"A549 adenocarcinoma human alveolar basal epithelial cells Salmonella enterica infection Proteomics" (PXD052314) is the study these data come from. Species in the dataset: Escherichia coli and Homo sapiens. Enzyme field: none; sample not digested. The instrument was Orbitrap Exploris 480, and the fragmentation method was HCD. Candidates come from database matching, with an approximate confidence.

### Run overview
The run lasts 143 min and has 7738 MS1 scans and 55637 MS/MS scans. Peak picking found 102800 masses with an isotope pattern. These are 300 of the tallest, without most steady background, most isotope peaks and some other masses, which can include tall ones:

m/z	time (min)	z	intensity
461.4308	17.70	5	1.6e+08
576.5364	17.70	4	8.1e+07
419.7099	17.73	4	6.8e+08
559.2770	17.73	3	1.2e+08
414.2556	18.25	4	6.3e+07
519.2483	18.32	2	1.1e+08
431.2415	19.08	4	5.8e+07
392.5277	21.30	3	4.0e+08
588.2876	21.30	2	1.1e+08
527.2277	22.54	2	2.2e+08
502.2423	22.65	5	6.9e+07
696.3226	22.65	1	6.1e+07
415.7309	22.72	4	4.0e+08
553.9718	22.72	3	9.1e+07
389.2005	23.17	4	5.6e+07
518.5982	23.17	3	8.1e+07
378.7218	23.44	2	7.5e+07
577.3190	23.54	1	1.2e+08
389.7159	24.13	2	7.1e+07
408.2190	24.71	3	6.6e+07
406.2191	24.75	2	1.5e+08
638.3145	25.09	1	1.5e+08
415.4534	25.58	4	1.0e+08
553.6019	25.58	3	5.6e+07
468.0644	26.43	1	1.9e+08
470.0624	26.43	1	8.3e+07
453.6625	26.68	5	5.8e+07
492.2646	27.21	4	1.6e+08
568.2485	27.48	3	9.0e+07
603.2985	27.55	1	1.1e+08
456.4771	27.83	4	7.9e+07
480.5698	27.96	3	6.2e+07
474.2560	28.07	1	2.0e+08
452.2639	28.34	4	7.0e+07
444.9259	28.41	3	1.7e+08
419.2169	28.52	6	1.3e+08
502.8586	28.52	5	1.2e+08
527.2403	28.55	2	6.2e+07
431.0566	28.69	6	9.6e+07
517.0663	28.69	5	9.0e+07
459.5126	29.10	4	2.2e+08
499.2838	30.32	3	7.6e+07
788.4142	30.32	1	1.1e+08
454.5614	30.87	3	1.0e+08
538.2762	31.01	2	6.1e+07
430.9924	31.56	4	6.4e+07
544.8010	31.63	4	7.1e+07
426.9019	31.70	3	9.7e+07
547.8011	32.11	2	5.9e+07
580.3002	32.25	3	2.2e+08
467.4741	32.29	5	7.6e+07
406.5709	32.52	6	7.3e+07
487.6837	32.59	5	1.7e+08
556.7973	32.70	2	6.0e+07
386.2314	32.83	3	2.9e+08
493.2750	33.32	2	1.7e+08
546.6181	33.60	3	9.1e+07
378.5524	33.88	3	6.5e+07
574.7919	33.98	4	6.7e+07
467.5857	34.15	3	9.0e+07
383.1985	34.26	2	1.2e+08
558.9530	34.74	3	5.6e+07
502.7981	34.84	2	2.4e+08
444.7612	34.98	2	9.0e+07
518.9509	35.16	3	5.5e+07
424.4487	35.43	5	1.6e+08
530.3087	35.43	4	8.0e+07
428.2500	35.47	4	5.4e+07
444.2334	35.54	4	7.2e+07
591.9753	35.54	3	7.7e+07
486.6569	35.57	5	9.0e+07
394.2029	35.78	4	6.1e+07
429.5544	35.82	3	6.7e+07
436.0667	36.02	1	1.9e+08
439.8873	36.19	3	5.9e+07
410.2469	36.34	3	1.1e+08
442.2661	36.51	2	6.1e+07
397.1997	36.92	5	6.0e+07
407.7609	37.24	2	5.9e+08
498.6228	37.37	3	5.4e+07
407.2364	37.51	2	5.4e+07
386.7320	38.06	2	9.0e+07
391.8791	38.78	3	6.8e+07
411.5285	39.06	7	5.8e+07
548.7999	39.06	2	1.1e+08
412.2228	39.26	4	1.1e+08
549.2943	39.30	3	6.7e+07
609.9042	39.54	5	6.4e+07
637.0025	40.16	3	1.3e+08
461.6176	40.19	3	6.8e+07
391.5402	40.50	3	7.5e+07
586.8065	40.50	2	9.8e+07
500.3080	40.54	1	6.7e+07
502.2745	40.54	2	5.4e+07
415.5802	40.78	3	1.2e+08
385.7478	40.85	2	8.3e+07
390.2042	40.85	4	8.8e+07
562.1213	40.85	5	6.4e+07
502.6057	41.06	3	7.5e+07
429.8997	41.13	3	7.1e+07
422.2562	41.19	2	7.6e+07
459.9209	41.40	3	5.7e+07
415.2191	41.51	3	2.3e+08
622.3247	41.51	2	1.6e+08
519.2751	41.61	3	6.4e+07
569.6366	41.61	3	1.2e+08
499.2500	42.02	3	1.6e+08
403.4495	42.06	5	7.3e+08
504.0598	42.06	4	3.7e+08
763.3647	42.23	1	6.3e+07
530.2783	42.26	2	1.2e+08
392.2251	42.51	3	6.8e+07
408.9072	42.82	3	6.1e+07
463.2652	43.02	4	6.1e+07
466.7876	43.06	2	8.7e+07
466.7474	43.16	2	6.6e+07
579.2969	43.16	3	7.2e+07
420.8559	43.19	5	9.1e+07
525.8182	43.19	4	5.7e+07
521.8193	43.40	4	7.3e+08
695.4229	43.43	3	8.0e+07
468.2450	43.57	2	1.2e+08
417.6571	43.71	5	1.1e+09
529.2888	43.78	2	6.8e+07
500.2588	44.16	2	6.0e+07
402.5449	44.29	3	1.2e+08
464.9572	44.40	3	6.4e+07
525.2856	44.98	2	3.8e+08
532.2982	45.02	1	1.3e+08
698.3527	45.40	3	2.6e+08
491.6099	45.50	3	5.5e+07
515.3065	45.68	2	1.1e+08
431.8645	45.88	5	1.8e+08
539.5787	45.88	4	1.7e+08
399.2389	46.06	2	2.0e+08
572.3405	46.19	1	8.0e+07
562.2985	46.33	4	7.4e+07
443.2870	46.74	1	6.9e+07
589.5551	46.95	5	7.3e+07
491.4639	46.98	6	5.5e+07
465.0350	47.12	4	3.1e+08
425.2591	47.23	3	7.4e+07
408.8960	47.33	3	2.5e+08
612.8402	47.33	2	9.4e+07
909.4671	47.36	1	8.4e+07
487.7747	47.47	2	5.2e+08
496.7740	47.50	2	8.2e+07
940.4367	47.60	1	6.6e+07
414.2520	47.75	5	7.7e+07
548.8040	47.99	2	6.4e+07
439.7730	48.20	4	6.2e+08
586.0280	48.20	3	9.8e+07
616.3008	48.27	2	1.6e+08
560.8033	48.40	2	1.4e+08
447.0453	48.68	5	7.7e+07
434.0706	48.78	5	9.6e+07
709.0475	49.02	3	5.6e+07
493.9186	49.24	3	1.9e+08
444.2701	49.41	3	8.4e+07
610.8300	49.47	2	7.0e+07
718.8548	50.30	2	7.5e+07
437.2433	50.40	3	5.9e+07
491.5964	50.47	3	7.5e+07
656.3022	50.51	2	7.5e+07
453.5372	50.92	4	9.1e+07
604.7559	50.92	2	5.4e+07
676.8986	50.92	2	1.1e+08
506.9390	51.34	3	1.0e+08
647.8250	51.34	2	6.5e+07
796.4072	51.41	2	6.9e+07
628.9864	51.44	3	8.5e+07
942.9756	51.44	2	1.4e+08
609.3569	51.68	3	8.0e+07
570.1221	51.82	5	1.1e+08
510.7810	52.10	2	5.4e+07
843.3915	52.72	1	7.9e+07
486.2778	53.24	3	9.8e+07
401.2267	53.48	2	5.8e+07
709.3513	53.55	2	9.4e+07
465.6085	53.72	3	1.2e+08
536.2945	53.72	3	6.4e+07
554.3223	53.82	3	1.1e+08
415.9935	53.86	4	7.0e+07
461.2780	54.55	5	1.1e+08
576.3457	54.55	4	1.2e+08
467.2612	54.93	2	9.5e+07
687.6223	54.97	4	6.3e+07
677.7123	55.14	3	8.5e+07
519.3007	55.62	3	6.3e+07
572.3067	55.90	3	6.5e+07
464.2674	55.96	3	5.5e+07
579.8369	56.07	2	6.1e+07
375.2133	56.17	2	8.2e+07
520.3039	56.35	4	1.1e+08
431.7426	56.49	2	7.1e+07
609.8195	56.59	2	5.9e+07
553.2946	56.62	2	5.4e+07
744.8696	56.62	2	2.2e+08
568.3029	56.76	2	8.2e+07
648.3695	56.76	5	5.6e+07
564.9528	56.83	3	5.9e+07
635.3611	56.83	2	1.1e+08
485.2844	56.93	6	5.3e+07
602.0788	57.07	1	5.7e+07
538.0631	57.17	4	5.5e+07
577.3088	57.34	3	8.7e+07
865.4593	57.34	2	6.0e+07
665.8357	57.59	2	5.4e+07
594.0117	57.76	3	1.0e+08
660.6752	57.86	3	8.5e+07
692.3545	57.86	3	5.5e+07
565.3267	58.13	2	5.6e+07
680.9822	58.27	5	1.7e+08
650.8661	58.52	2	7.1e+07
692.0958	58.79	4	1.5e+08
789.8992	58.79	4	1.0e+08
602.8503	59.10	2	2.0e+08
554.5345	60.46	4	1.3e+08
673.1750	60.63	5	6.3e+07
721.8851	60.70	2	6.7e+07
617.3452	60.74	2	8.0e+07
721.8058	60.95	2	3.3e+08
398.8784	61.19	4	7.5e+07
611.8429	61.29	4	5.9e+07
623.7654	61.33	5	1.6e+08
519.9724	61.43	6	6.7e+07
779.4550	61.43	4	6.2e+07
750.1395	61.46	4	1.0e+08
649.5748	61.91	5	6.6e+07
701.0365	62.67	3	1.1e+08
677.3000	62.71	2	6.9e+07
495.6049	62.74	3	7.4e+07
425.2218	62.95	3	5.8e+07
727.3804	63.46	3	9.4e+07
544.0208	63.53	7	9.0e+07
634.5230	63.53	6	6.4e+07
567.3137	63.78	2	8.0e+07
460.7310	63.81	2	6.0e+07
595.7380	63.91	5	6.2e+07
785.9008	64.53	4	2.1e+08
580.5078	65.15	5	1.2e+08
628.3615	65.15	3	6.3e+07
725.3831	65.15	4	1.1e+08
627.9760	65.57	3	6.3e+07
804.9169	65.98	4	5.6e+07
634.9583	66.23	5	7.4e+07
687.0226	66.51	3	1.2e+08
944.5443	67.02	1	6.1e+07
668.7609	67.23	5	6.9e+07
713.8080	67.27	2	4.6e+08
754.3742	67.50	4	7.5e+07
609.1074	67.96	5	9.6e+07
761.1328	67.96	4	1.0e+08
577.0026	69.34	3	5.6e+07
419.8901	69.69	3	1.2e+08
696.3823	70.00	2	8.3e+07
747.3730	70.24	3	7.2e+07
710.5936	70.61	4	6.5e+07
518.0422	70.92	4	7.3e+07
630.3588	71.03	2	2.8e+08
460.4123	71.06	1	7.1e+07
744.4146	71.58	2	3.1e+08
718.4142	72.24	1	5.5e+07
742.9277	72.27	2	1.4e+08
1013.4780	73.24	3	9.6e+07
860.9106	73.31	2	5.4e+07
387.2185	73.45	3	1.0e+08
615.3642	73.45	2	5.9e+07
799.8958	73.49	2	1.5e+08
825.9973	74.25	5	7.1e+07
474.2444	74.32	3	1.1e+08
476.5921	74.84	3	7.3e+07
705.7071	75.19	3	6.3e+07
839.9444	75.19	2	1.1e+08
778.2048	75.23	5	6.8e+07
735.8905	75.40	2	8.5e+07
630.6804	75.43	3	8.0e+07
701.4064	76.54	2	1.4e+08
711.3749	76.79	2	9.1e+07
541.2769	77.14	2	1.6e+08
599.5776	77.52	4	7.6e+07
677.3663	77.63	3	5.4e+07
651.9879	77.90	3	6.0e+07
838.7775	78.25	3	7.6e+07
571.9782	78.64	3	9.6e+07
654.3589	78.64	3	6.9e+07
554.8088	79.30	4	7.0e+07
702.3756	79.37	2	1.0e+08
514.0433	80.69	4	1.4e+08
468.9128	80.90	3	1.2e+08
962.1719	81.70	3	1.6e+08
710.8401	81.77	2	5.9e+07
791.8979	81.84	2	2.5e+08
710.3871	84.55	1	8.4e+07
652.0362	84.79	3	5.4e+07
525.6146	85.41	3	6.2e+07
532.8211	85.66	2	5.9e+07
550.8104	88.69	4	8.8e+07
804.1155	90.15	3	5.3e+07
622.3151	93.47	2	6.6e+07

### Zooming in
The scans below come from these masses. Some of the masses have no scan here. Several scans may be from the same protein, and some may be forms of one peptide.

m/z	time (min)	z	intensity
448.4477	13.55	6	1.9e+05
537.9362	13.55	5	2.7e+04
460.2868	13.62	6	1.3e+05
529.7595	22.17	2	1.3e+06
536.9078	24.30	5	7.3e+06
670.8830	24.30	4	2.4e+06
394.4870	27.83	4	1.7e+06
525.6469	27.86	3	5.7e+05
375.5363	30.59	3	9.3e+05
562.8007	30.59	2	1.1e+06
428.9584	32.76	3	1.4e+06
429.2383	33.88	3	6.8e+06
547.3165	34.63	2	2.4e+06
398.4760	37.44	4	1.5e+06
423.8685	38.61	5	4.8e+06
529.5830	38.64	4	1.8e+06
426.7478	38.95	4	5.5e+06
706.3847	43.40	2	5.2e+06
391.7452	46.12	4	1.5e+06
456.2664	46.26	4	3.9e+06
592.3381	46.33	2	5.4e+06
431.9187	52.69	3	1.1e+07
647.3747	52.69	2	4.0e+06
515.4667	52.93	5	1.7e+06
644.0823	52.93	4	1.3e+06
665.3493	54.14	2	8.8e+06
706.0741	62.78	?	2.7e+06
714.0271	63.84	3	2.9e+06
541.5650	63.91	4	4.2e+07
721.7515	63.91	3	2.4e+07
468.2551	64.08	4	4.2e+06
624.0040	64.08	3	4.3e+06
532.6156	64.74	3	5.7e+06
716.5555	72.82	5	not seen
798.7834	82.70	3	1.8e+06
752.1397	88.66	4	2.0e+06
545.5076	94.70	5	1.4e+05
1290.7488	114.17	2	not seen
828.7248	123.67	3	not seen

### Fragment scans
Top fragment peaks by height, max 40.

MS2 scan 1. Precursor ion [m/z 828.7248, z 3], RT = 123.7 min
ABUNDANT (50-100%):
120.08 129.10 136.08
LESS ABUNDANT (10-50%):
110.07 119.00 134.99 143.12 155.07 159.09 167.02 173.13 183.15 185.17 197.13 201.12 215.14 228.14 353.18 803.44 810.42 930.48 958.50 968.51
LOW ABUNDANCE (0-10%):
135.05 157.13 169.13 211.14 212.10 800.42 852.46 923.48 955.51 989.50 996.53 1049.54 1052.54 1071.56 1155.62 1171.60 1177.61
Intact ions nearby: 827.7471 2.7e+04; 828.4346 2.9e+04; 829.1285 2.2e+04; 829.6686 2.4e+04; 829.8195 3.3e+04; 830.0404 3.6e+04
Peptide matches: unknown

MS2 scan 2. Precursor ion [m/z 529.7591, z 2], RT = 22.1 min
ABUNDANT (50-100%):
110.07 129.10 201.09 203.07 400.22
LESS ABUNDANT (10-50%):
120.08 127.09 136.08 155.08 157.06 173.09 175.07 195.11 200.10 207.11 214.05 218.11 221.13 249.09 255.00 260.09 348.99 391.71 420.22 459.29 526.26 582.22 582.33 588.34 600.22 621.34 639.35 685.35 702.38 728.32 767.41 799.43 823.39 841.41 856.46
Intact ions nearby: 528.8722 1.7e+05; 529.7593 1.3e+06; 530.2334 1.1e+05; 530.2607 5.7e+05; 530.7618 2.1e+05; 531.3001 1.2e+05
Peptide matches: {"SDGPNEKIQA": 0.99}
Ion assignments: 201.09 y2-NH3; 203.07 b2; 400.22 y7^2; 841.41 b8; 200.10 y2-H2O; 702.38 y6; 823.39 b8-H2O; 175.07 a2; 218.11 y2; 127.09 internal GP-CO; 155.08 internal GP; 856.46 y8; 588.34 y5; 728.32 b7; 459.29 y4; 582.22 b6-H2O; 391.71 y7-NH3^2; 260.09 b3; 799.43 y7; 600.22 b6; 685.35 y6-NH3; 420.22 y8-NH3^2; 582.33 internal PNEKI

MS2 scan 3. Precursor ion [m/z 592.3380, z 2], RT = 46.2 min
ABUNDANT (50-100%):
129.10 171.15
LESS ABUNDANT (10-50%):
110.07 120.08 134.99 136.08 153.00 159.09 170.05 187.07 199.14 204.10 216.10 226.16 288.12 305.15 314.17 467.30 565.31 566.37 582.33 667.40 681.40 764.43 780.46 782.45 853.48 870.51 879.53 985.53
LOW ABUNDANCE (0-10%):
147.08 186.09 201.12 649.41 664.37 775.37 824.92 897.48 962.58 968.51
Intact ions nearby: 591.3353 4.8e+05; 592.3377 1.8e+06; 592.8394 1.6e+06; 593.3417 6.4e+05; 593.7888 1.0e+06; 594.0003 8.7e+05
Peptide matches: {"VVDPKQLVTNA": 0.99}
Ion assignments: 171.15 a2; 199.14 b2; 780.46 b7; 870.51 y8; 566.37 internal PKQLV; 204.10 y2; 216.10 internal TN; 187.07 y2-NH3; 314.17 b3; 879.53 b8; 853.48 y8-NH3; 305.15 y3; 288.12 y3-NH3; 226.16 internal PK; 985.53 y9; 467.30 internal PKQL; 968.51 y9-NH3; 201.12 internal VT; 186.09 y2-H2O; 962.58 b9-H2O

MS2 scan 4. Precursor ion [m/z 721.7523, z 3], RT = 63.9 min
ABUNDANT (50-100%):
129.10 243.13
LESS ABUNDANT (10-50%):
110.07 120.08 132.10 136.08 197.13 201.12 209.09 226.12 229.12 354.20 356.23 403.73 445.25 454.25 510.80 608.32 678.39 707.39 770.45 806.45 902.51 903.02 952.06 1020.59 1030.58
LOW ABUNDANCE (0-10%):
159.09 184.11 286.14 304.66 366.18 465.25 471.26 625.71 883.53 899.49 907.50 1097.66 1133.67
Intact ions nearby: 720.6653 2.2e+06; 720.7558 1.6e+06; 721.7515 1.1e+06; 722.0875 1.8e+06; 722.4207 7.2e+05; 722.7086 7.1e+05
Peptide matches: {"NKLDHVVTIIKGKVEEVEL": 0.98}
Ion assignments: 243.13 y2-H2O; 110.07 H immonium; 132.10 y1; 226.12 b2-NH3; 608.32 b5; 707.39 b6; 229.12 internal LD; 201.12 internal VT; 952.06 b17^2; 454.25 b8^2; 354.20 b6^2; 356.23 b3; 806.45 b7; 445.25 b8-H2O^2; 1020.59 b9; 403.73 b7^2; 1030.58 y9; 510.80 b9^2; 907.50 b8; 304.66 b5^2; 471.26 b4; 1133.67 b10; 366.18 internal LDH; 465.25 internal LDHV

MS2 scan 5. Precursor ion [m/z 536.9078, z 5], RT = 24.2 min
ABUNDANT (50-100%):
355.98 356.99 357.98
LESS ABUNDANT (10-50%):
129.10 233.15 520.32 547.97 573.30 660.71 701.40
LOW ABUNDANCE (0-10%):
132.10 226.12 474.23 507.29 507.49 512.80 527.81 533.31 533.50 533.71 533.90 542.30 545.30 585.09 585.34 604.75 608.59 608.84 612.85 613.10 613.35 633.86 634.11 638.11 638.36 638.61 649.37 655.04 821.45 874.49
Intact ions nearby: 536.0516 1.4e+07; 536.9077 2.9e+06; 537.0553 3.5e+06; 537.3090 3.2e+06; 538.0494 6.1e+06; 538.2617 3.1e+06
Peptide matches: {"RDTTVKPGAKKDTKDSRPKLPQTL": 0.90}
Ion assignments: 573.30 b5; 701.40 b6; 660.71 y18^3; 547.97 b15^3; 520.32 y9^2; 233.15 y2; 649.37 b12^2; 533.50 parent-NH3^5; 545.30 a5; 533.71 parent-NH3^5+i; 132.10 y1; 533.31 parent-H2O^5; 474.23 b4; 527.81 b10^2; 533.90 parent-NH3^5+2i; 226.12 internal PGA; 821.45 b15^2

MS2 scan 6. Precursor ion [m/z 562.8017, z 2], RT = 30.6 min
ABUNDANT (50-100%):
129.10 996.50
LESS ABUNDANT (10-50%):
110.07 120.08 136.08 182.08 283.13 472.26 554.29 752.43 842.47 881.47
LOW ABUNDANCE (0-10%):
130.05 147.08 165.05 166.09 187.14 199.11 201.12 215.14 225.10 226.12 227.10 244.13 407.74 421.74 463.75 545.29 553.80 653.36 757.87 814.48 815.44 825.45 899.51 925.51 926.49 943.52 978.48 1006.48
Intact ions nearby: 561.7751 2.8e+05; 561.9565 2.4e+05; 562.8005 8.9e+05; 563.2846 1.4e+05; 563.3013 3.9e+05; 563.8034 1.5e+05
Peptide matches: {"KDEVRTLTY": 0.99}
Ion assignments: 996.50 y8; 881.47 y7; 554.29 parent-NH3^2; 752.43 y6; 182.08 y1; 136.08 Y immonium; 283.13 y2; 842.47 b7; 472.26 b8^2; 653.36 y5; 553.80 parent-H2O^2; 215.14 internal TL; 814.48 a7; 825.45 b7-NH3; 226.12 b2-H2O; 244.13 b2; 227.10 b2-NH3; 943.52 b8; 463.75 b8-NH3^2; 421.74 b7^2; 187.14 internal TL-CO; 978.48 y8-H2O; 926.49 b8-NH3; 925.51 b8-H2O

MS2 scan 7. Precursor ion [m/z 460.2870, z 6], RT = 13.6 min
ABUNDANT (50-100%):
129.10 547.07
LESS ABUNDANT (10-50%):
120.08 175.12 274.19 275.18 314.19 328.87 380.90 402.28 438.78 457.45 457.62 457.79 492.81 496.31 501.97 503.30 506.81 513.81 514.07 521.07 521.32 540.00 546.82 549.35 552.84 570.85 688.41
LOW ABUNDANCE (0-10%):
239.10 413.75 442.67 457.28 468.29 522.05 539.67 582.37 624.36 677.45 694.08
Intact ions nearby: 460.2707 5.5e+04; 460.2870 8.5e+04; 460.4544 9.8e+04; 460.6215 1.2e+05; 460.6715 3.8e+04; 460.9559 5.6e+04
Peptide matches: {"ARRKDAKSVKIKKNKDNVKFKVR": 0.99}
Ion assignments: 549.35 y4; 457.62 parent-NH3^6+i; 457.79 parent-NH3^6+2i; 457.45 parent-NH3^6; 402.28 y3; 380.90 b10^3; 314.19 b5^2; 570.85 b10^2; 501.97 y12^3; 503.30 y8^2; 274.19 y2; 688.41 y11^2; 506.81 b9^2; 175.12 y1; 540.00 y13^3+i; 275.18 y4^2; 120.08 F immonium; 677.45 y5; 582.37 y14^3; 457.28 parent-H2O^6; 624.36 y10^2; 413.75 b7^2; 539.67 y13^3; 694.08 b18^3

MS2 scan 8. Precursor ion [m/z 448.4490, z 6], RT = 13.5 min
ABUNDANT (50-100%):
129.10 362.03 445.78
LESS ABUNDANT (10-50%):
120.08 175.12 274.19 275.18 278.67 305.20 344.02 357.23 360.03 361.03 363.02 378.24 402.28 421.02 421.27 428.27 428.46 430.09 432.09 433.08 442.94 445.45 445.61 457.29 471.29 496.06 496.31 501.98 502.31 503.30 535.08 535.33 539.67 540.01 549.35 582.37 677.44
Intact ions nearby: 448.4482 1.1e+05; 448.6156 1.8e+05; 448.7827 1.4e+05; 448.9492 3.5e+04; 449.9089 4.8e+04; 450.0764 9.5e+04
Against scan 7, the neutral mass is about 71.03 Da lighter. Shared peaks include scan 7's y3, y4, y4^2, y5, y8^2, y12^3, y13^3 and y14^3. Shifted by that mass, divided by the ion's charge: scan 7's b5^2 to 278.67 (b4^2 here), b7^2 to 378.24 (b6^2 here), b9^2 to 471.29 (b8^2 here), b10^2 to 535.33 (b9^2 here), b10^3 to 357.23 (b9^3 here).
Peptide matches: {"RRKDAKSVKIKKNKDNVKFKVR": 0.99}
Ion assignments: 445.78 y7^2; 549.35 y4; 445.61 parent-NH3^6; 503.30 y8^2; 535.33 b9^2; 278.67 b4^2; 402.28 y3; 539.67 y13^3; 274.19 y2; 582.37 y14^3; 275.18 y4^2; 357.23 b9^3; 175.12 y1; 445.45 parent-H2O^6; 120.08 F immonium; 471.29 b8^2; 378.24 b6^2; 502.31 y12^3+i; 677.44 y5; 501.98 y12^3

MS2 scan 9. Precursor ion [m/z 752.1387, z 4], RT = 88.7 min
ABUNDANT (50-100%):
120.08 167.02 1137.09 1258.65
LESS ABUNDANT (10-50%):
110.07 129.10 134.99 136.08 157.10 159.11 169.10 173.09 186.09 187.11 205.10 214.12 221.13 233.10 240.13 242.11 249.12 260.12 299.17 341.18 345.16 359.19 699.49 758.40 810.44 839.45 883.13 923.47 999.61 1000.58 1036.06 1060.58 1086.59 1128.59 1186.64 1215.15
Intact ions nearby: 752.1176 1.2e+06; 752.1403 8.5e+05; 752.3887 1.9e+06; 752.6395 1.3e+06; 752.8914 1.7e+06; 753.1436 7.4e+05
Peptide matches: no reliable match

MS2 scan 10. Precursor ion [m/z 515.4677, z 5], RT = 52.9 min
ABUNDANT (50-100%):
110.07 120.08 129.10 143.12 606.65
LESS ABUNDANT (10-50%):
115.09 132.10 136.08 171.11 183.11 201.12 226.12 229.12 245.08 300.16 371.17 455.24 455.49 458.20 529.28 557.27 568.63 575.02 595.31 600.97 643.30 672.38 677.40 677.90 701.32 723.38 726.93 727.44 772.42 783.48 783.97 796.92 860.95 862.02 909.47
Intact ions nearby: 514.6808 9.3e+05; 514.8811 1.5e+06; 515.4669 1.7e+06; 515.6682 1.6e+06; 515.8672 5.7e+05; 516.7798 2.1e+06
Peptide matches: {"GIEVEDLPQFTTRSELMKKHQS": 0.90}
Ion assignments: 143.12 a2; 606.65 y15^3; 110.07 H immonium; 120.08 F immonium; 796.92 y13^2; 171.11 b2; 909.47 y15^2; 860.95 y14^2; 300.16 b3; 371.17 y3; 723.38 y12^2

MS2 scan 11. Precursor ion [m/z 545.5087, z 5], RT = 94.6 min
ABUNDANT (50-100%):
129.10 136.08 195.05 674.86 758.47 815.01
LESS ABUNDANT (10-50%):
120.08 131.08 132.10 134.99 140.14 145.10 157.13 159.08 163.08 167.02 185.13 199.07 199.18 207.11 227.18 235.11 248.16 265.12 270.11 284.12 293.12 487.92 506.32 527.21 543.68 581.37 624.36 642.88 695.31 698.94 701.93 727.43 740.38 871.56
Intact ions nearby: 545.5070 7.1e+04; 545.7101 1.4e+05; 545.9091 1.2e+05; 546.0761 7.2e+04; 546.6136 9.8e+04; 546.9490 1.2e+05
Peptide matches: {"YAYEPADTALLLDNMKKALKLLKT": 0.90}
Ion assignments: 136.08 Y immonium; 758.47 y13^2; 815.01 y14^2; 527.21 b4; 207.11 a2; 235.11 b2; 701.93 y12^2; 543.68 y14^3; 581.37 y15^3; 284.12 internal PAD; 248.16 y2; 871.56 y15^2; 695.31 b6

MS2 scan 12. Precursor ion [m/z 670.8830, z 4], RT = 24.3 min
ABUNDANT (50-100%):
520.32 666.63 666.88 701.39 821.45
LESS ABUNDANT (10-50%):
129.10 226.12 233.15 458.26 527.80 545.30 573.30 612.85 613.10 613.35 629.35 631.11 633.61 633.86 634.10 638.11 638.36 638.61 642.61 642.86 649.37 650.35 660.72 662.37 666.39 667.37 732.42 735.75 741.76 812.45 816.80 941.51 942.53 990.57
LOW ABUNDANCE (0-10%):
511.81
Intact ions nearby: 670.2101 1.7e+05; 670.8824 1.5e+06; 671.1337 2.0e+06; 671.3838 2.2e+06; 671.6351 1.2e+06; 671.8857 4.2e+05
Same neutral mass as scan 5, in a different charge state and at about the same time. The peaks in common include scan 5's b5, b6, b10^2, b12^2, b15^2, y2, y9^2 and y18^3.
Peptide matches: {"RDTTVKPGAKKDTKDSRPKLPQTL": 0.90}
Ion assignments: 821.45 b15^2; 520.32 y9^2; 701.39 b6; 666.63 parent-NH3^4; 666.88 parent-NH3^4+i; 816.80 b22^3; 573.30 b5; 741.76 b20^3; 660.72 y18^3; 649.37 b12^2; 666.39 parent-H2O^4; 233.15 y2; 990.57 y18^2; 458.26 y4; 812.45 b15-H2O^2; 226.12 internal PQ; 527.80 b10^2; 545.30 a5

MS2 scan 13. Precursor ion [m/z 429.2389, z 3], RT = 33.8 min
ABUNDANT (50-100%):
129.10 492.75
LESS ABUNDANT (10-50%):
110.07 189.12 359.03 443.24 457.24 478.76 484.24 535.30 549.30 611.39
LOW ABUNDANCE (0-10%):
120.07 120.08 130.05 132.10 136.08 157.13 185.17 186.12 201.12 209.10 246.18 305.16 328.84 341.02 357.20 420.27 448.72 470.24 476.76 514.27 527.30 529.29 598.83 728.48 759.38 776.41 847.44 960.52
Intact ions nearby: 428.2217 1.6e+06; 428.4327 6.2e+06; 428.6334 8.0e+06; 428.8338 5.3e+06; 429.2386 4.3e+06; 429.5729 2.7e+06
Peptide matches: {"KRNDYVHALVA": 0.99}
Ion assignments: 492.75 b8^2; 457.24 b7^2; 110.07 H immonium; 549.30 b9^2; 189.12 y2; 484.24 b8-NH3^2; 448.72 b7-NH3^2; 776.41 b6; 209.10 internal HA; 514.27 b4; 136.08 Y immonium; 759.38 b6-NH3; 598.83 b10^2

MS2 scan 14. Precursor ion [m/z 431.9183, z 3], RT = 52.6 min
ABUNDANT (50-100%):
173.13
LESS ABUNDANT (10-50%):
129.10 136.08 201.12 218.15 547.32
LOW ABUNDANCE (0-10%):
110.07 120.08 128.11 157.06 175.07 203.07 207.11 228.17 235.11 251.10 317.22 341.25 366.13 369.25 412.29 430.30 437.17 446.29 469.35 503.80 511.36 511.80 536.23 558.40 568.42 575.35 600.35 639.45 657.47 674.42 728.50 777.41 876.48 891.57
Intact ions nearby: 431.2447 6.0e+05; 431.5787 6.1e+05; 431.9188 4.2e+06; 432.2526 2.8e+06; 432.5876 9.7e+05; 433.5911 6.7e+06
Peptide matches: {"SISDYAVKIVKA": 0.99}
Ion assignments: 173.13 a2; 136.08 Y immonium; 201.12 b2; 547.32 y10^2; 218.15 y2; 728.50 y7; 437.17 internal SDYA; 366.13 internal SDY; 657.47 y6; 203.07 internal SD; 446.29 y8^2; 558.40 y5; 175.07 internal SD-CO; 891.57 y8; 228.17 internal VK; 235.11 internal YA; 317.22 y3; 341.25 internal VKI; 412.29 y4-H2O; 503.80 y9^2; 207.11 internal YA-CO; 469.35 internal KIVK; 430.30 y4

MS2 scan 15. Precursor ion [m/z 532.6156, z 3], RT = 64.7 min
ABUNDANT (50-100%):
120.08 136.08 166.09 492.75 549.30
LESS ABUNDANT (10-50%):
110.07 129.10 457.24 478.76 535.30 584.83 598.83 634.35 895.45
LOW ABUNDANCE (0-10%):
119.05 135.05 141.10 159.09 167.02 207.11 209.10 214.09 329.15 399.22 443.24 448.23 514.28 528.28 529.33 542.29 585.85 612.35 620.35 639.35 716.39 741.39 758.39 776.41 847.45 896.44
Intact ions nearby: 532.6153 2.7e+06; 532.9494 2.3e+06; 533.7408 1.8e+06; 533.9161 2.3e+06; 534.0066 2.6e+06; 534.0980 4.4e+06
Relative to scan 13, this peptide measures about 310.13 Da heavier. Shared peaks include that scan's b4, b6, b7^2, b8^2, b9^2 and b10^2.
Peptide matches: {"KRNDYVHALVAYF": 0.99}
Ion assignments: 120.08 F immonium; 136.08 Y immonium; 166.09 y1; 492.75 b8^2; 549.30 b9^2; 598.83 b10^2; 110.07 H immonium; 634.35 b11^2; 457.24 b7^2; 895.45 b7-H2O; 448.23 b7-H2O^2; 329.15 y2; 776.41 b6; 896.44 b7-NH3; 514.28 b4; 209.10 internal HA; 612.35 y5

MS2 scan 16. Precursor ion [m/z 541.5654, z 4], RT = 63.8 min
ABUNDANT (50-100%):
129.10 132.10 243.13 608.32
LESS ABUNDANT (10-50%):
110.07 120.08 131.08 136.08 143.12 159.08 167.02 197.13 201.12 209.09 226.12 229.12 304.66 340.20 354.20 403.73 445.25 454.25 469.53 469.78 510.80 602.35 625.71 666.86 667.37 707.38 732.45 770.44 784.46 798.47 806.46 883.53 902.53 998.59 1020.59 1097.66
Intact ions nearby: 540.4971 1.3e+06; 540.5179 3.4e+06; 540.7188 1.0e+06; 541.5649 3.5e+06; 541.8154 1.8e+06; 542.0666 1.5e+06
The same neutral mass as scan 4, at another charge and at about the same time. The peaks in common include scan 4's b6, b6^2, b7, b7^2, b8^2, b9, b9^2 and y1.
Peptide matches: {"NKLDHVVTIIKGKVEEVEL": 0.90}
Ion assignments: 132.10 y1; 243.13 y2-H2O; 608.32 b5; 354.20 b6^2; 304.66 b5^2; 707.38 b6; 201.12 internal VT; 902.53 b16^2; 454.25 b8^2; 403.73 b7^2; 226.12 b2-NH3; 110.07 H immonium; 445.25 b8-H2O^2; 229.12 internal LD; 1020.59 b9; 806.46 b7; 510.80 b9^2

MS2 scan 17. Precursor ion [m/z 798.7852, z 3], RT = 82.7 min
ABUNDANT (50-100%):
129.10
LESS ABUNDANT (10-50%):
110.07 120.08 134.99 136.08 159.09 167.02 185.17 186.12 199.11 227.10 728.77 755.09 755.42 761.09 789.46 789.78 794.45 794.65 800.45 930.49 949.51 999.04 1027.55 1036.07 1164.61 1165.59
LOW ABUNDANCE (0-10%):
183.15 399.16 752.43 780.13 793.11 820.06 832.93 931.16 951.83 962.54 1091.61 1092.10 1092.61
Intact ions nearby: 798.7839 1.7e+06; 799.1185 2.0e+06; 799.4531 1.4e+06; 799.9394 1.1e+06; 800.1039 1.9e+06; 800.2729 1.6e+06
Peptide matches: unknown

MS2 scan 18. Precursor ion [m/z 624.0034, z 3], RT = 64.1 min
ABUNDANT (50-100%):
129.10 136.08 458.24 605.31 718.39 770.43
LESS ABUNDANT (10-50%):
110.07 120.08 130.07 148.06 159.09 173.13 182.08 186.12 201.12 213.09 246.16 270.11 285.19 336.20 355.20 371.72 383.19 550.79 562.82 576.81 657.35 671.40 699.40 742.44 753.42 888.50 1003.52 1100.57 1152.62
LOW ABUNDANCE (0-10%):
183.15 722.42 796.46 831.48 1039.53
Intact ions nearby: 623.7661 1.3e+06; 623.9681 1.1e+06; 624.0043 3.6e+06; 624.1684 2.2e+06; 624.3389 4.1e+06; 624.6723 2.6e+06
Peptide matches: {"RDKWLAPDGLIFPDRA": 0.99}
Ion assignments: 605.31 y5; 718.39 y6; 770.43 b6; 458.24 y4; 120.08 F immonium; 1100.57 y10; 888.50 y8; 742.44 a6; 1003.52 y9; 159.09 W immonium; 699.40 b5; 213.09 internal PD; 246.16 y2; 1152.62 b10; 576.81 b10^2; 270.11 internal PDG; 383.19 internal PDGL; 671.40 a5; 550.79 y10^2; 1039.53 b9; 831.48 y7

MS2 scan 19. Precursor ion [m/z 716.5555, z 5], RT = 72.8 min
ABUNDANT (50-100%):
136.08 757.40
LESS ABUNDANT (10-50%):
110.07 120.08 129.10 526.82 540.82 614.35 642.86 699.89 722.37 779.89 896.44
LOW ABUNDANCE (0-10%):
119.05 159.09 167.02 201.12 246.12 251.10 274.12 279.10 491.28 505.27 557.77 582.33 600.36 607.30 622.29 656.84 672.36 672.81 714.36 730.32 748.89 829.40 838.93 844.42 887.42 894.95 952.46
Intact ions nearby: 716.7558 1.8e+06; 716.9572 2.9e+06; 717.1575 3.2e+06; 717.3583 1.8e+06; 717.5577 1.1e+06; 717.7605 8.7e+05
Peptide matches: not identified

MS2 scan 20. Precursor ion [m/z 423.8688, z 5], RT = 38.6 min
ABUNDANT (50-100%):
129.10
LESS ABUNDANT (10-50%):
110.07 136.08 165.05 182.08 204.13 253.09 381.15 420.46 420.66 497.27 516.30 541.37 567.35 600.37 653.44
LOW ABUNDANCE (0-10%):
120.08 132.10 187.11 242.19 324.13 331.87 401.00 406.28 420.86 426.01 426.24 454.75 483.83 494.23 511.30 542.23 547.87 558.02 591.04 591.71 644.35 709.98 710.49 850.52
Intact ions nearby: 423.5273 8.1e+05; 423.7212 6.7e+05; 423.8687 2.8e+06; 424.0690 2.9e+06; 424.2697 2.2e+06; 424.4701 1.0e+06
Peptide matches: {"HDAGISKKAIKLRPIAVIKG": 0.99}
Ion assignments: 381.15 b4; 110.07 H immonium; 567.35 b16^3; 600.37 b17^3; 541.37 y15^3; 204.13 y2; 253.09 b2; 420.46 parent-NH3^5; 420.66 parent-NH3^5+i; 483.83 y9^2; 850.52 b16^2; 547.87 y10^2; 494.23 b5; 242.19 internal IK; 511.30 b10^2; 324.13 b3; 454.75 b9^2; 187.11 y2-NH3; 420.86 parent-NH3^5+2i

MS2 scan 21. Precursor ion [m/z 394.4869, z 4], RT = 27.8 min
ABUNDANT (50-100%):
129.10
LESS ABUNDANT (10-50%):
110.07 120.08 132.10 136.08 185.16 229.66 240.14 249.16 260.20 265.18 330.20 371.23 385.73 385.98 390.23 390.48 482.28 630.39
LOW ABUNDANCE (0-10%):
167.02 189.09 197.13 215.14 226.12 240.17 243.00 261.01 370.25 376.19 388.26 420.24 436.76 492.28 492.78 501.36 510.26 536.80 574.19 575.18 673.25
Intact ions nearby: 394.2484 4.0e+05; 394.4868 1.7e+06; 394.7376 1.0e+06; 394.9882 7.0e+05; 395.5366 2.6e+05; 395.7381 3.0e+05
Peptide matches: {"KKVFAENKEIQKL": 0.98}
Ion assignments: 129.10 b2^2; 120.08 F immonium; 390.23 parent-NH3^4; 260.20 y2; 390.48 parent-NH3^4+i; 132.10 y1; 630.39 y5; 371.23 y3-NH3; 536.80 y9^2; 492.28 y8-H2O^2; 436.76 y7^2; 370.25 y3-H2O; 388.26 y3; 492.78 y8-NH3^2; 240.17 b2-NH3

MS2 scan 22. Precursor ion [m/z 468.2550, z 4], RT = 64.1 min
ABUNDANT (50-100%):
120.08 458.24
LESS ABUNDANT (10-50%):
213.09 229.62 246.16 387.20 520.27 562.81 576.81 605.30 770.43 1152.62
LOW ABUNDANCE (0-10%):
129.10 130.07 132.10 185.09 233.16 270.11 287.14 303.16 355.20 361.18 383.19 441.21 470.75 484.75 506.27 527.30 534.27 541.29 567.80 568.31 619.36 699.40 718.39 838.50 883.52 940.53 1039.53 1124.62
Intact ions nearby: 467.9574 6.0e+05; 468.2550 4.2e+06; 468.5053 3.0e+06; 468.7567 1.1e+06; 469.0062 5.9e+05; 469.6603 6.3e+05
Same neutral mass as scan 18, at another charge and at about the same time. Shared peaks include that scan's b6, b9, b10, b10^2, y2, y4, y5 and y6.
Peptide matches: {"RDKWLAPDGLIFPDRA": 0.99}
Ion assignments: 458.24 y4; 120.08 F immonium; 605.30 y5; 576.81 b10^2; 229.62 y4^2; 520.27 b9^2; 246.16 y2; 1152.62 b10; 770.43 b6; 213.09 internal PD; 361.18 y3; 1039.53 b9; 270.11 internal PDG; 718.39 y6; 303.16 y5^2; 383.19 internal PDGL; 441.21 y4-NH3; 699.40 b5; 568.31 b10-H2O^2+i; 567.80 b10-H2O^2; 185.09 internal PD-CO; 1124.62 a10

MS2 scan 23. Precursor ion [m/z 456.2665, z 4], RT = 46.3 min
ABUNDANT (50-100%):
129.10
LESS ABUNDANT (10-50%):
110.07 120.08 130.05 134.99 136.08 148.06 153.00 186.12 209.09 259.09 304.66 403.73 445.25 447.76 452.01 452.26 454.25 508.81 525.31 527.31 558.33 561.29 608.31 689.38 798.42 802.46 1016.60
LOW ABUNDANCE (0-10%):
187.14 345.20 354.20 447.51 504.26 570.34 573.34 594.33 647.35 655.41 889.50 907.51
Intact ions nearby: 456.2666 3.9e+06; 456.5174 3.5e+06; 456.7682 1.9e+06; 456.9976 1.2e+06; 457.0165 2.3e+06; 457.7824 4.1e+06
Compared with scan 16, this peptide measures about 341.20 Da lighter. Shared peaks include that scan's b5, b5^2, b6^2, b7^2 and b8^2.
Peptide matches: {"NKLDHVVTIIKGKVEE": 0.98}
Ion assignments: 689.38 y6; 561.29 y5; 148.06 y1; 608.31 b5; 110.07 H immonium; 445.25 b8-H2O^2; 802.46 y7; 558.33 y10^2; 454.25 b8^2; 130.05 y1-H2O; 452.26 parent-NH3^4+i; 452.01 parent-NH3^4; 259.09 y2-H2O; 508.81 y9^2; 1016.60 y9; 527.31 y14^3; 304.66 b5^2; 186.12 internal KG; 403.73 b7^2; 907.51 b8; 889.50 b8-H2O; 504.26 y4; 354.20 b6^2; 345.20 y6^2

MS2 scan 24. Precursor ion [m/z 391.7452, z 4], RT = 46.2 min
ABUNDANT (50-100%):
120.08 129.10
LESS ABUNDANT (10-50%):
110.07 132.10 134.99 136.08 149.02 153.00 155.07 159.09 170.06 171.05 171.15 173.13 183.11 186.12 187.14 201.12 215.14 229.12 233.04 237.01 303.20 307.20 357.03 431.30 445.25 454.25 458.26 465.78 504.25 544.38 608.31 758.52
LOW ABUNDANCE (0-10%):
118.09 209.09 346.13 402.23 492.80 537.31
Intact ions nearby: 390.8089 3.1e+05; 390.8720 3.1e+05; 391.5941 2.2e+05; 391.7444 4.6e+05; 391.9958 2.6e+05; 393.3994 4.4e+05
Relative to scan 23, the neutral mass is about 258.09 Da lighter. Shared peaks include that scan's b5 and b8^2. Shifted by that mass: that scan's y5 to 303.20 (y3 here), y6 to 431.30 (y4 here), y7 to 544.38 (y5 here), y9 to 758.52 (y7 here).
Peptide matches: {"NKLDHVVTIIKGKV": 0.99}
Ion assignments: 110.07 H immonium; 431.30 y4; 758.52 y7; 303.20 y3; 445.25 b8-H2O^2; 608.31 b5; 544.38 y5; 454.25 b8^2; 118.09 y1

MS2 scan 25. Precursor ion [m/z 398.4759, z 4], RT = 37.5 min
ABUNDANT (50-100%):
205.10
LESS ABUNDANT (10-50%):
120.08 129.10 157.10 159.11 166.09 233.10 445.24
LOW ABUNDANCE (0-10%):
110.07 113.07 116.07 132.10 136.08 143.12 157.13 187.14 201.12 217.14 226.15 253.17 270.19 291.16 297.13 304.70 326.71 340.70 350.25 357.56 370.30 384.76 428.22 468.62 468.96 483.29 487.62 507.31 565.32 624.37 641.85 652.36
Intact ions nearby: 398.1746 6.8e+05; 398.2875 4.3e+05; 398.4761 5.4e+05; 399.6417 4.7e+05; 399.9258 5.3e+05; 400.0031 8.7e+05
Peptide matches: {"MLTKKLHFFPKSN": 0.45}
Ion assignments: 120.08 F immonium; 445.24 y4; 166.09 y3-NH3^2; 110.07 H immonium; 217.14 a2; 428.22 y4-NH3; 565.32 b9-NH3^2

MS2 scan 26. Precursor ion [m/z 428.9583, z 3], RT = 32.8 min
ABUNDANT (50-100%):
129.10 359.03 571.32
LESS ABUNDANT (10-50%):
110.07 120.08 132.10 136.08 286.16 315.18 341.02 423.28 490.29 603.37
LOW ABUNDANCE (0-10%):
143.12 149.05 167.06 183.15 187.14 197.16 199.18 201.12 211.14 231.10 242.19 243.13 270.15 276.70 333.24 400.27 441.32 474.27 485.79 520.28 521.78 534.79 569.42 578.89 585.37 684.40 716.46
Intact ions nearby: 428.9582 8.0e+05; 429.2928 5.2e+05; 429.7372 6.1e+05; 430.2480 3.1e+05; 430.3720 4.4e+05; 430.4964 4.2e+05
Peptide matches: {"KKALKLLKTEL": 0.99}
Ion assignments: 129.10 b2^2; 132.10 y1; 603.37 y5; 490.29 y4; 423.28 parent-NH3^3; 578.89 y10^2; 441.32 b4; 276.70 b5-NH3^2; 243.13 y2-H2O; 585.37 y5-H2O; 333.24 b6-NH3^2

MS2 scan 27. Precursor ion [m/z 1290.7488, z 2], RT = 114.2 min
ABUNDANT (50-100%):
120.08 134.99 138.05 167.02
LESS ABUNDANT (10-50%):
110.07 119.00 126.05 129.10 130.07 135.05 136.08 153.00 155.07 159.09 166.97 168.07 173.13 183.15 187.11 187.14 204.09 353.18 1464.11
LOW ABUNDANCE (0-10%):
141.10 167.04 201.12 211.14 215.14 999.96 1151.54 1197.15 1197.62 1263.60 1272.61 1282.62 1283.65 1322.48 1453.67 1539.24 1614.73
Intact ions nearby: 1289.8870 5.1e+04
Peptide matches: no confident match

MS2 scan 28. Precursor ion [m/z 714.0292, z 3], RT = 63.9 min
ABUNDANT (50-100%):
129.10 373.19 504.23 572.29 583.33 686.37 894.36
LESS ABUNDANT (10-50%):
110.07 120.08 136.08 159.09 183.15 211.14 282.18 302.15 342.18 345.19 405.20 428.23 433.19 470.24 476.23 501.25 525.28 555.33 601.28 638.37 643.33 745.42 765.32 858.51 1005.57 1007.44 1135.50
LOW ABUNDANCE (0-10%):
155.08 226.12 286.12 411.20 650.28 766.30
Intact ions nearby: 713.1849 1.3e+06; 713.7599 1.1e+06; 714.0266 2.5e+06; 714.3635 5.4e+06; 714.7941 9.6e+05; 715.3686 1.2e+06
Peptide matches: {"[+42.0106]-SRSYNDELQFLEKINKN": 0.99}
Ion assignments: 373.19 b3; 504.23 b8^2; 894.36 b7; 120.08 F immonium; 1007.44 b8; 136.08 Y immonium; 765.32 b6; 1135.50 b9; 345.19 a3; 1005.57 y8; 745.42 y6; 858.51 y7; 650.28 b5

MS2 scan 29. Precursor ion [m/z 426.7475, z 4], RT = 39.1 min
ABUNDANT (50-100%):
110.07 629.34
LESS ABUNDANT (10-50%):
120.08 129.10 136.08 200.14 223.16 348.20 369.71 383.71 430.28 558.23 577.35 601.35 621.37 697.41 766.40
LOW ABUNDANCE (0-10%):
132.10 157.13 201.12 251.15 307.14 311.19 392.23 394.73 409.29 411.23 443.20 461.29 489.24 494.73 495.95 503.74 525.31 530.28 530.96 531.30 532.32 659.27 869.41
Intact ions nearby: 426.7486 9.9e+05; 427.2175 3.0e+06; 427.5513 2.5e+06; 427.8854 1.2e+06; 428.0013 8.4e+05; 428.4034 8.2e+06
Peptide matches: {"HIPVGVGSKGVIPMNAK": 0.25}
Ion assignments: 110.07 H immonium; 629.34 y13^2; 129.10 y1-H2O; 621.37 b13^2; 348.20 b3; 223.16 a2; 200.14 y2-H2O; 251.15 b2; 201.12 y2-NH3

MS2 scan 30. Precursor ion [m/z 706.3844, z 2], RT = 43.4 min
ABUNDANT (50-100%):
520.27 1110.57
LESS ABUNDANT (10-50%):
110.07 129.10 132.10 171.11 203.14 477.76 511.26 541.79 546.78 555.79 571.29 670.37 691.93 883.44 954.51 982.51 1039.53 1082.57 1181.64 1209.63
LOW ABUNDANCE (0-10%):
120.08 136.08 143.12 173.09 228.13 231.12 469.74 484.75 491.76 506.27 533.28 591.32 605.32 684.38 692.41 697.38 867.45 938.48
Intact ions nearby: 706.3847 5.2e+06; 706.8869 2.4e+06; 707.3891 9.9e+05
Peptide matches: {"ATGNARPTGGVGAVAL": 0.99}
Ion assignments: 1110.57 b13; 520.27 b12^2; 555.79 b13^2; 1209.63 b14; 1039.53 b12; 203.14 y2; 1181.64 a14; 1082.57 a13; 982.51 b11; 171.11 internal AV; 546.78 b13-H2O^2; 511.26 b12-H2O^2; 954.51 a11; 883.44 b10; 132.10 y1; 571.29 b6; 228.13 internal VGA; 697.38 parent-H2O^2; 605.32 b14^2; 143.12 internal AV-CO; 173.09 b2; 491.76 b11^2

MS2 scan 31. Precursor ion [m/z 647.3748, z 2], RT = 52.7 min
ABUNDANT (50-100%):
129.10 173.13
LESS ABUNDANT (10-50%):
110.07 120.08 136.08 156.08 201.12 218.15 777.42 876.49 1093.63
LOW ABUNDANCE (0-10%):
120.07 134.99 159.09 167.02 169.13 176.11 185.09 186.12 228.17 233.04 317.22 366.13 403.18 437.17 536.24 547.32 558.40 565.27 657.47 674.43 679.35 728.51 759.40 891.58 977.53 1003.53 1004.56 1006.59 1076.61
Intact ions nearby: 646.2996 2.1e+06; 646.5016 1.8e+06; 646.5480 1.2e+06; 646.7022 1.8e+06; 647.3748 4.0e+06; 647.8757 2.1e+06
Same neutral mass as scan 14, in a different charge state and at about the same time. Shared peaks include that scan's b2, y2, y3, y5, y6, y7, y8 and y10^2.
Peptide matches: {"SISDYAVKIVKA": 0.99}
Ion assignments: 173.13 a2; 201.12 b2; 136.08 Y immonium; 1093.63 y10; 218.15 y2; 728.51 y7; 547.32 y10^2; 437.17 internal SDYA; 558.40 y5; 891.58 y8; 977.53 b9; 1006.59 y9; 657.47 y6; 1076.61 b10; 228.17 internal VK; 403.18 b4; 317.22 y3; 366.13 internal SDY

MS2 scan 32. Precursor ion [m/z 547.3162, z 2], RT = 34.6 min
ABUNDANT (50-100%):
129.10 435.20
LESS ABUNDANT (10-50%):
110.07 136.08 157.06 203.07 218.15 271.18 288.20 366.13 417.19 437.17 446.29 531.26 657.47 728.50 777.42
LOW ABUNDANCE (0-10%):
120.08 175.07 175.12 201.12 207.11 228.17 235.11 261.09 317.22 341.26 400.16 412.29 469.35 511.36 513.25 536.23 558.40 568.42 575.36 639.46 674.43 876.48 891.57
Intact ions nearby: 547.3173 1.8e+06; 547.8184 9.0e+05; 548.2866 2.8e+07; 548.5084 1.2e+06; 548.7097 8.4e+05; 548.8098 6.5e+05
Against scan 14, this peptide measures about 200.12 Da lighter. The peaks in common include that scan's y2, y3, y5, y6, y7, y8 and y8^2.
Peptide matches: {"SDYAVKIVKA": 0.99}
Ion assignments: 136.08 Y immonium; 218.15 y2; 366.13 b3; 728.50 y7; 203.07 b2; 437.17 b4; 777.42 b7; 446.29 y8^2; 657.47 y6; 876.48 b8; 558.40 y5; 891.57 y8; 175.07 a2; 536.23 b5; 341.26 internal VKI; 412.29 y4-H2O; 201.12 y2-NH3; 317.22 y3; 469.35 internal KIVK

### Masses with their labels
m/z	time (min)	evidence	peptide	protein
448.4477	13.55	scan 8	RRKDAKSVKIKKNKDNVKFKVR	RPL38
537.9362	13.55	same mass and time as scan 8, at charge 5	RRKDAKSVKIKKNKDNVKFKVR	RPL38
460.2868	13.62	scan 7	ARRKDAKSVKIKKNKDNVKFKVR	RPL38
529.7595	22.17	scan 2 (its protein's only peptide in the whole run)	SDGPNEKIQA	KPNA6 (rests on one peptide)
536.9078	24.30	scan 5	RDTTVKPGAKKDTKDSRPKLPQTL	AGR2
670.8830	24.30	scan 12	RDTTVKPGAKKDTKDSRPKLPQTL	AGR2
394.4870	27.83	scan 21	KKVFAENKEIQKL	AGR2
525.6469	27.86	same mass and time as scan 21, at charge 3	KKVFAENKEIQKL	AGR2
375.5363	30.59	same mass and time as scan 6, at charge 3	KDEVRTLTY	PRMT1 (or a close relative)
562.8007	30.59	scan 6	KDEVRTLTY	PRMT1 (or a close relative)
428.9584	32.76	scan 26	KKALKLLKTEL	AGR2
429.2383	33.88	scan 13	KRNDYVHALVA	PRMT1
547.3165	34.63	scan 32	SDYAVKIVKA	PRMT1
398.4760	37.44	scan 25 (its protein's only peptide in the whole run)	MLTKKLHFFPKSN (only a guess)	CASP6, if the peptide is right (rests on one peptide)
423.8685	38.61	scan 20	HDAGISKKAIKLRPIAVIKG	RTCB
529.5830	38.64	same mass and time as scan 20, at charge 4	HDAGISKKAIKLRPIAVIKG	RTCB
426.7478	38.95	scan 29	HIPVGVGSKGVIPMNAK (only a guess)	RTCB, if the peptide is right
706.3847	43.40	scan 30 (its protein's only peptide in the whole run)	ATGNARPTGGVGAVAL	HMGCS1 (rests on one peptide)
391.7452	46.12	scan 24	NKLDHVVTIIKGKV	PRMT1
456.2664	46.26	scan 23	NKLDHVVTIIKGKVEE	PRMT1
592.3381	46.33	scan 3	VVDPKQLVTNA	PRMT1
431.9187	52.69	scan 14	SISDYAVKIVKA	PRMT1
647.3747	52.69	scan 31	SISDYAVKIVKA	PRMT1
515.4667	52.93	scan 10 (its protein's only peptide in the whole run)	GIEVEDLPQFTTRSELMKKHQS	CDKN2AIPNL (rests on one peptide)
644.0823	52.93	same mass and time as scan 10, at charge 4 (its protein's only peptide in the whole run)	GIEVEDLPQFTTRSELMKKHQS	CDKN2AIPNL (rests on one peptide)
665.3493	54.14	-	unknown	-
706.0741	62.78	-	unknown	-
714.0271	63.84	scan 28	[+42.0106]-SRSYNDELQFLEKINKN	RTCB
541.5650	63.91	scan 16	NKLDHVVTIIKGKVEEVEL	PRMT1
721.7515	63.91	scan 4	NKLDHVVTIIKGKVEEVEL	PRMT1
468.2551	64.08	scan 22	RDKWLAPDGLIFPDRA	PRMT1
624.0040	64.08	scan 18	RDKWLAPDGLIFPDRA	PRMT1
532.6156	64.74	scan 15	KRNDYVHALVAYF	PRMT1
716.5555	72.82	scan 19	unknown	-
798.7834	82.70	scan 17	unknown	-
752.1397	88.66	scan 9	unknown	-
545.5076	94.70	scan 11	YAYEPADTALLLDNMKKALKLLKT	AGR2
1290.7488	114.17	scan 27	unknown	-
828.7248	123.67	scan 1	unknown	-

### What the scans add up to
- Scans 3, 4, 6, 13, 14, 15, 16, 18, 22, 23, 24, 31 and 32: 10 peptides of Protein arginine N-methyltransferase 1 (PRMT1, Q99873). These scans cover residues 68-76, 121-151, 181-196, 239-249 and 276-288 of its 371 residues. 1 of the peptides could also come from a close relative.
- Scans 5, 11, 12, 21 and 26: 4 peptides of Anterior gradient protein 2 homolog (AGR2, O95994). These scans cover residues 21-44, 88-100 and 150-175 of its 175 residues.
- Scans 7 and 8: 2 peptides of Large ribosomal subunit protein eL38 (RPL38, P63173). These scans cover residues 15-37 of its 70 residues.
- Scans 20 and 28: 2 peptides of RNA-splicing ligase RtcB homolog (RTCB, Q9Y3I0). These scans cover residues 2-18 and 486-505 of its 505 residues. Scan 29 may belong here too.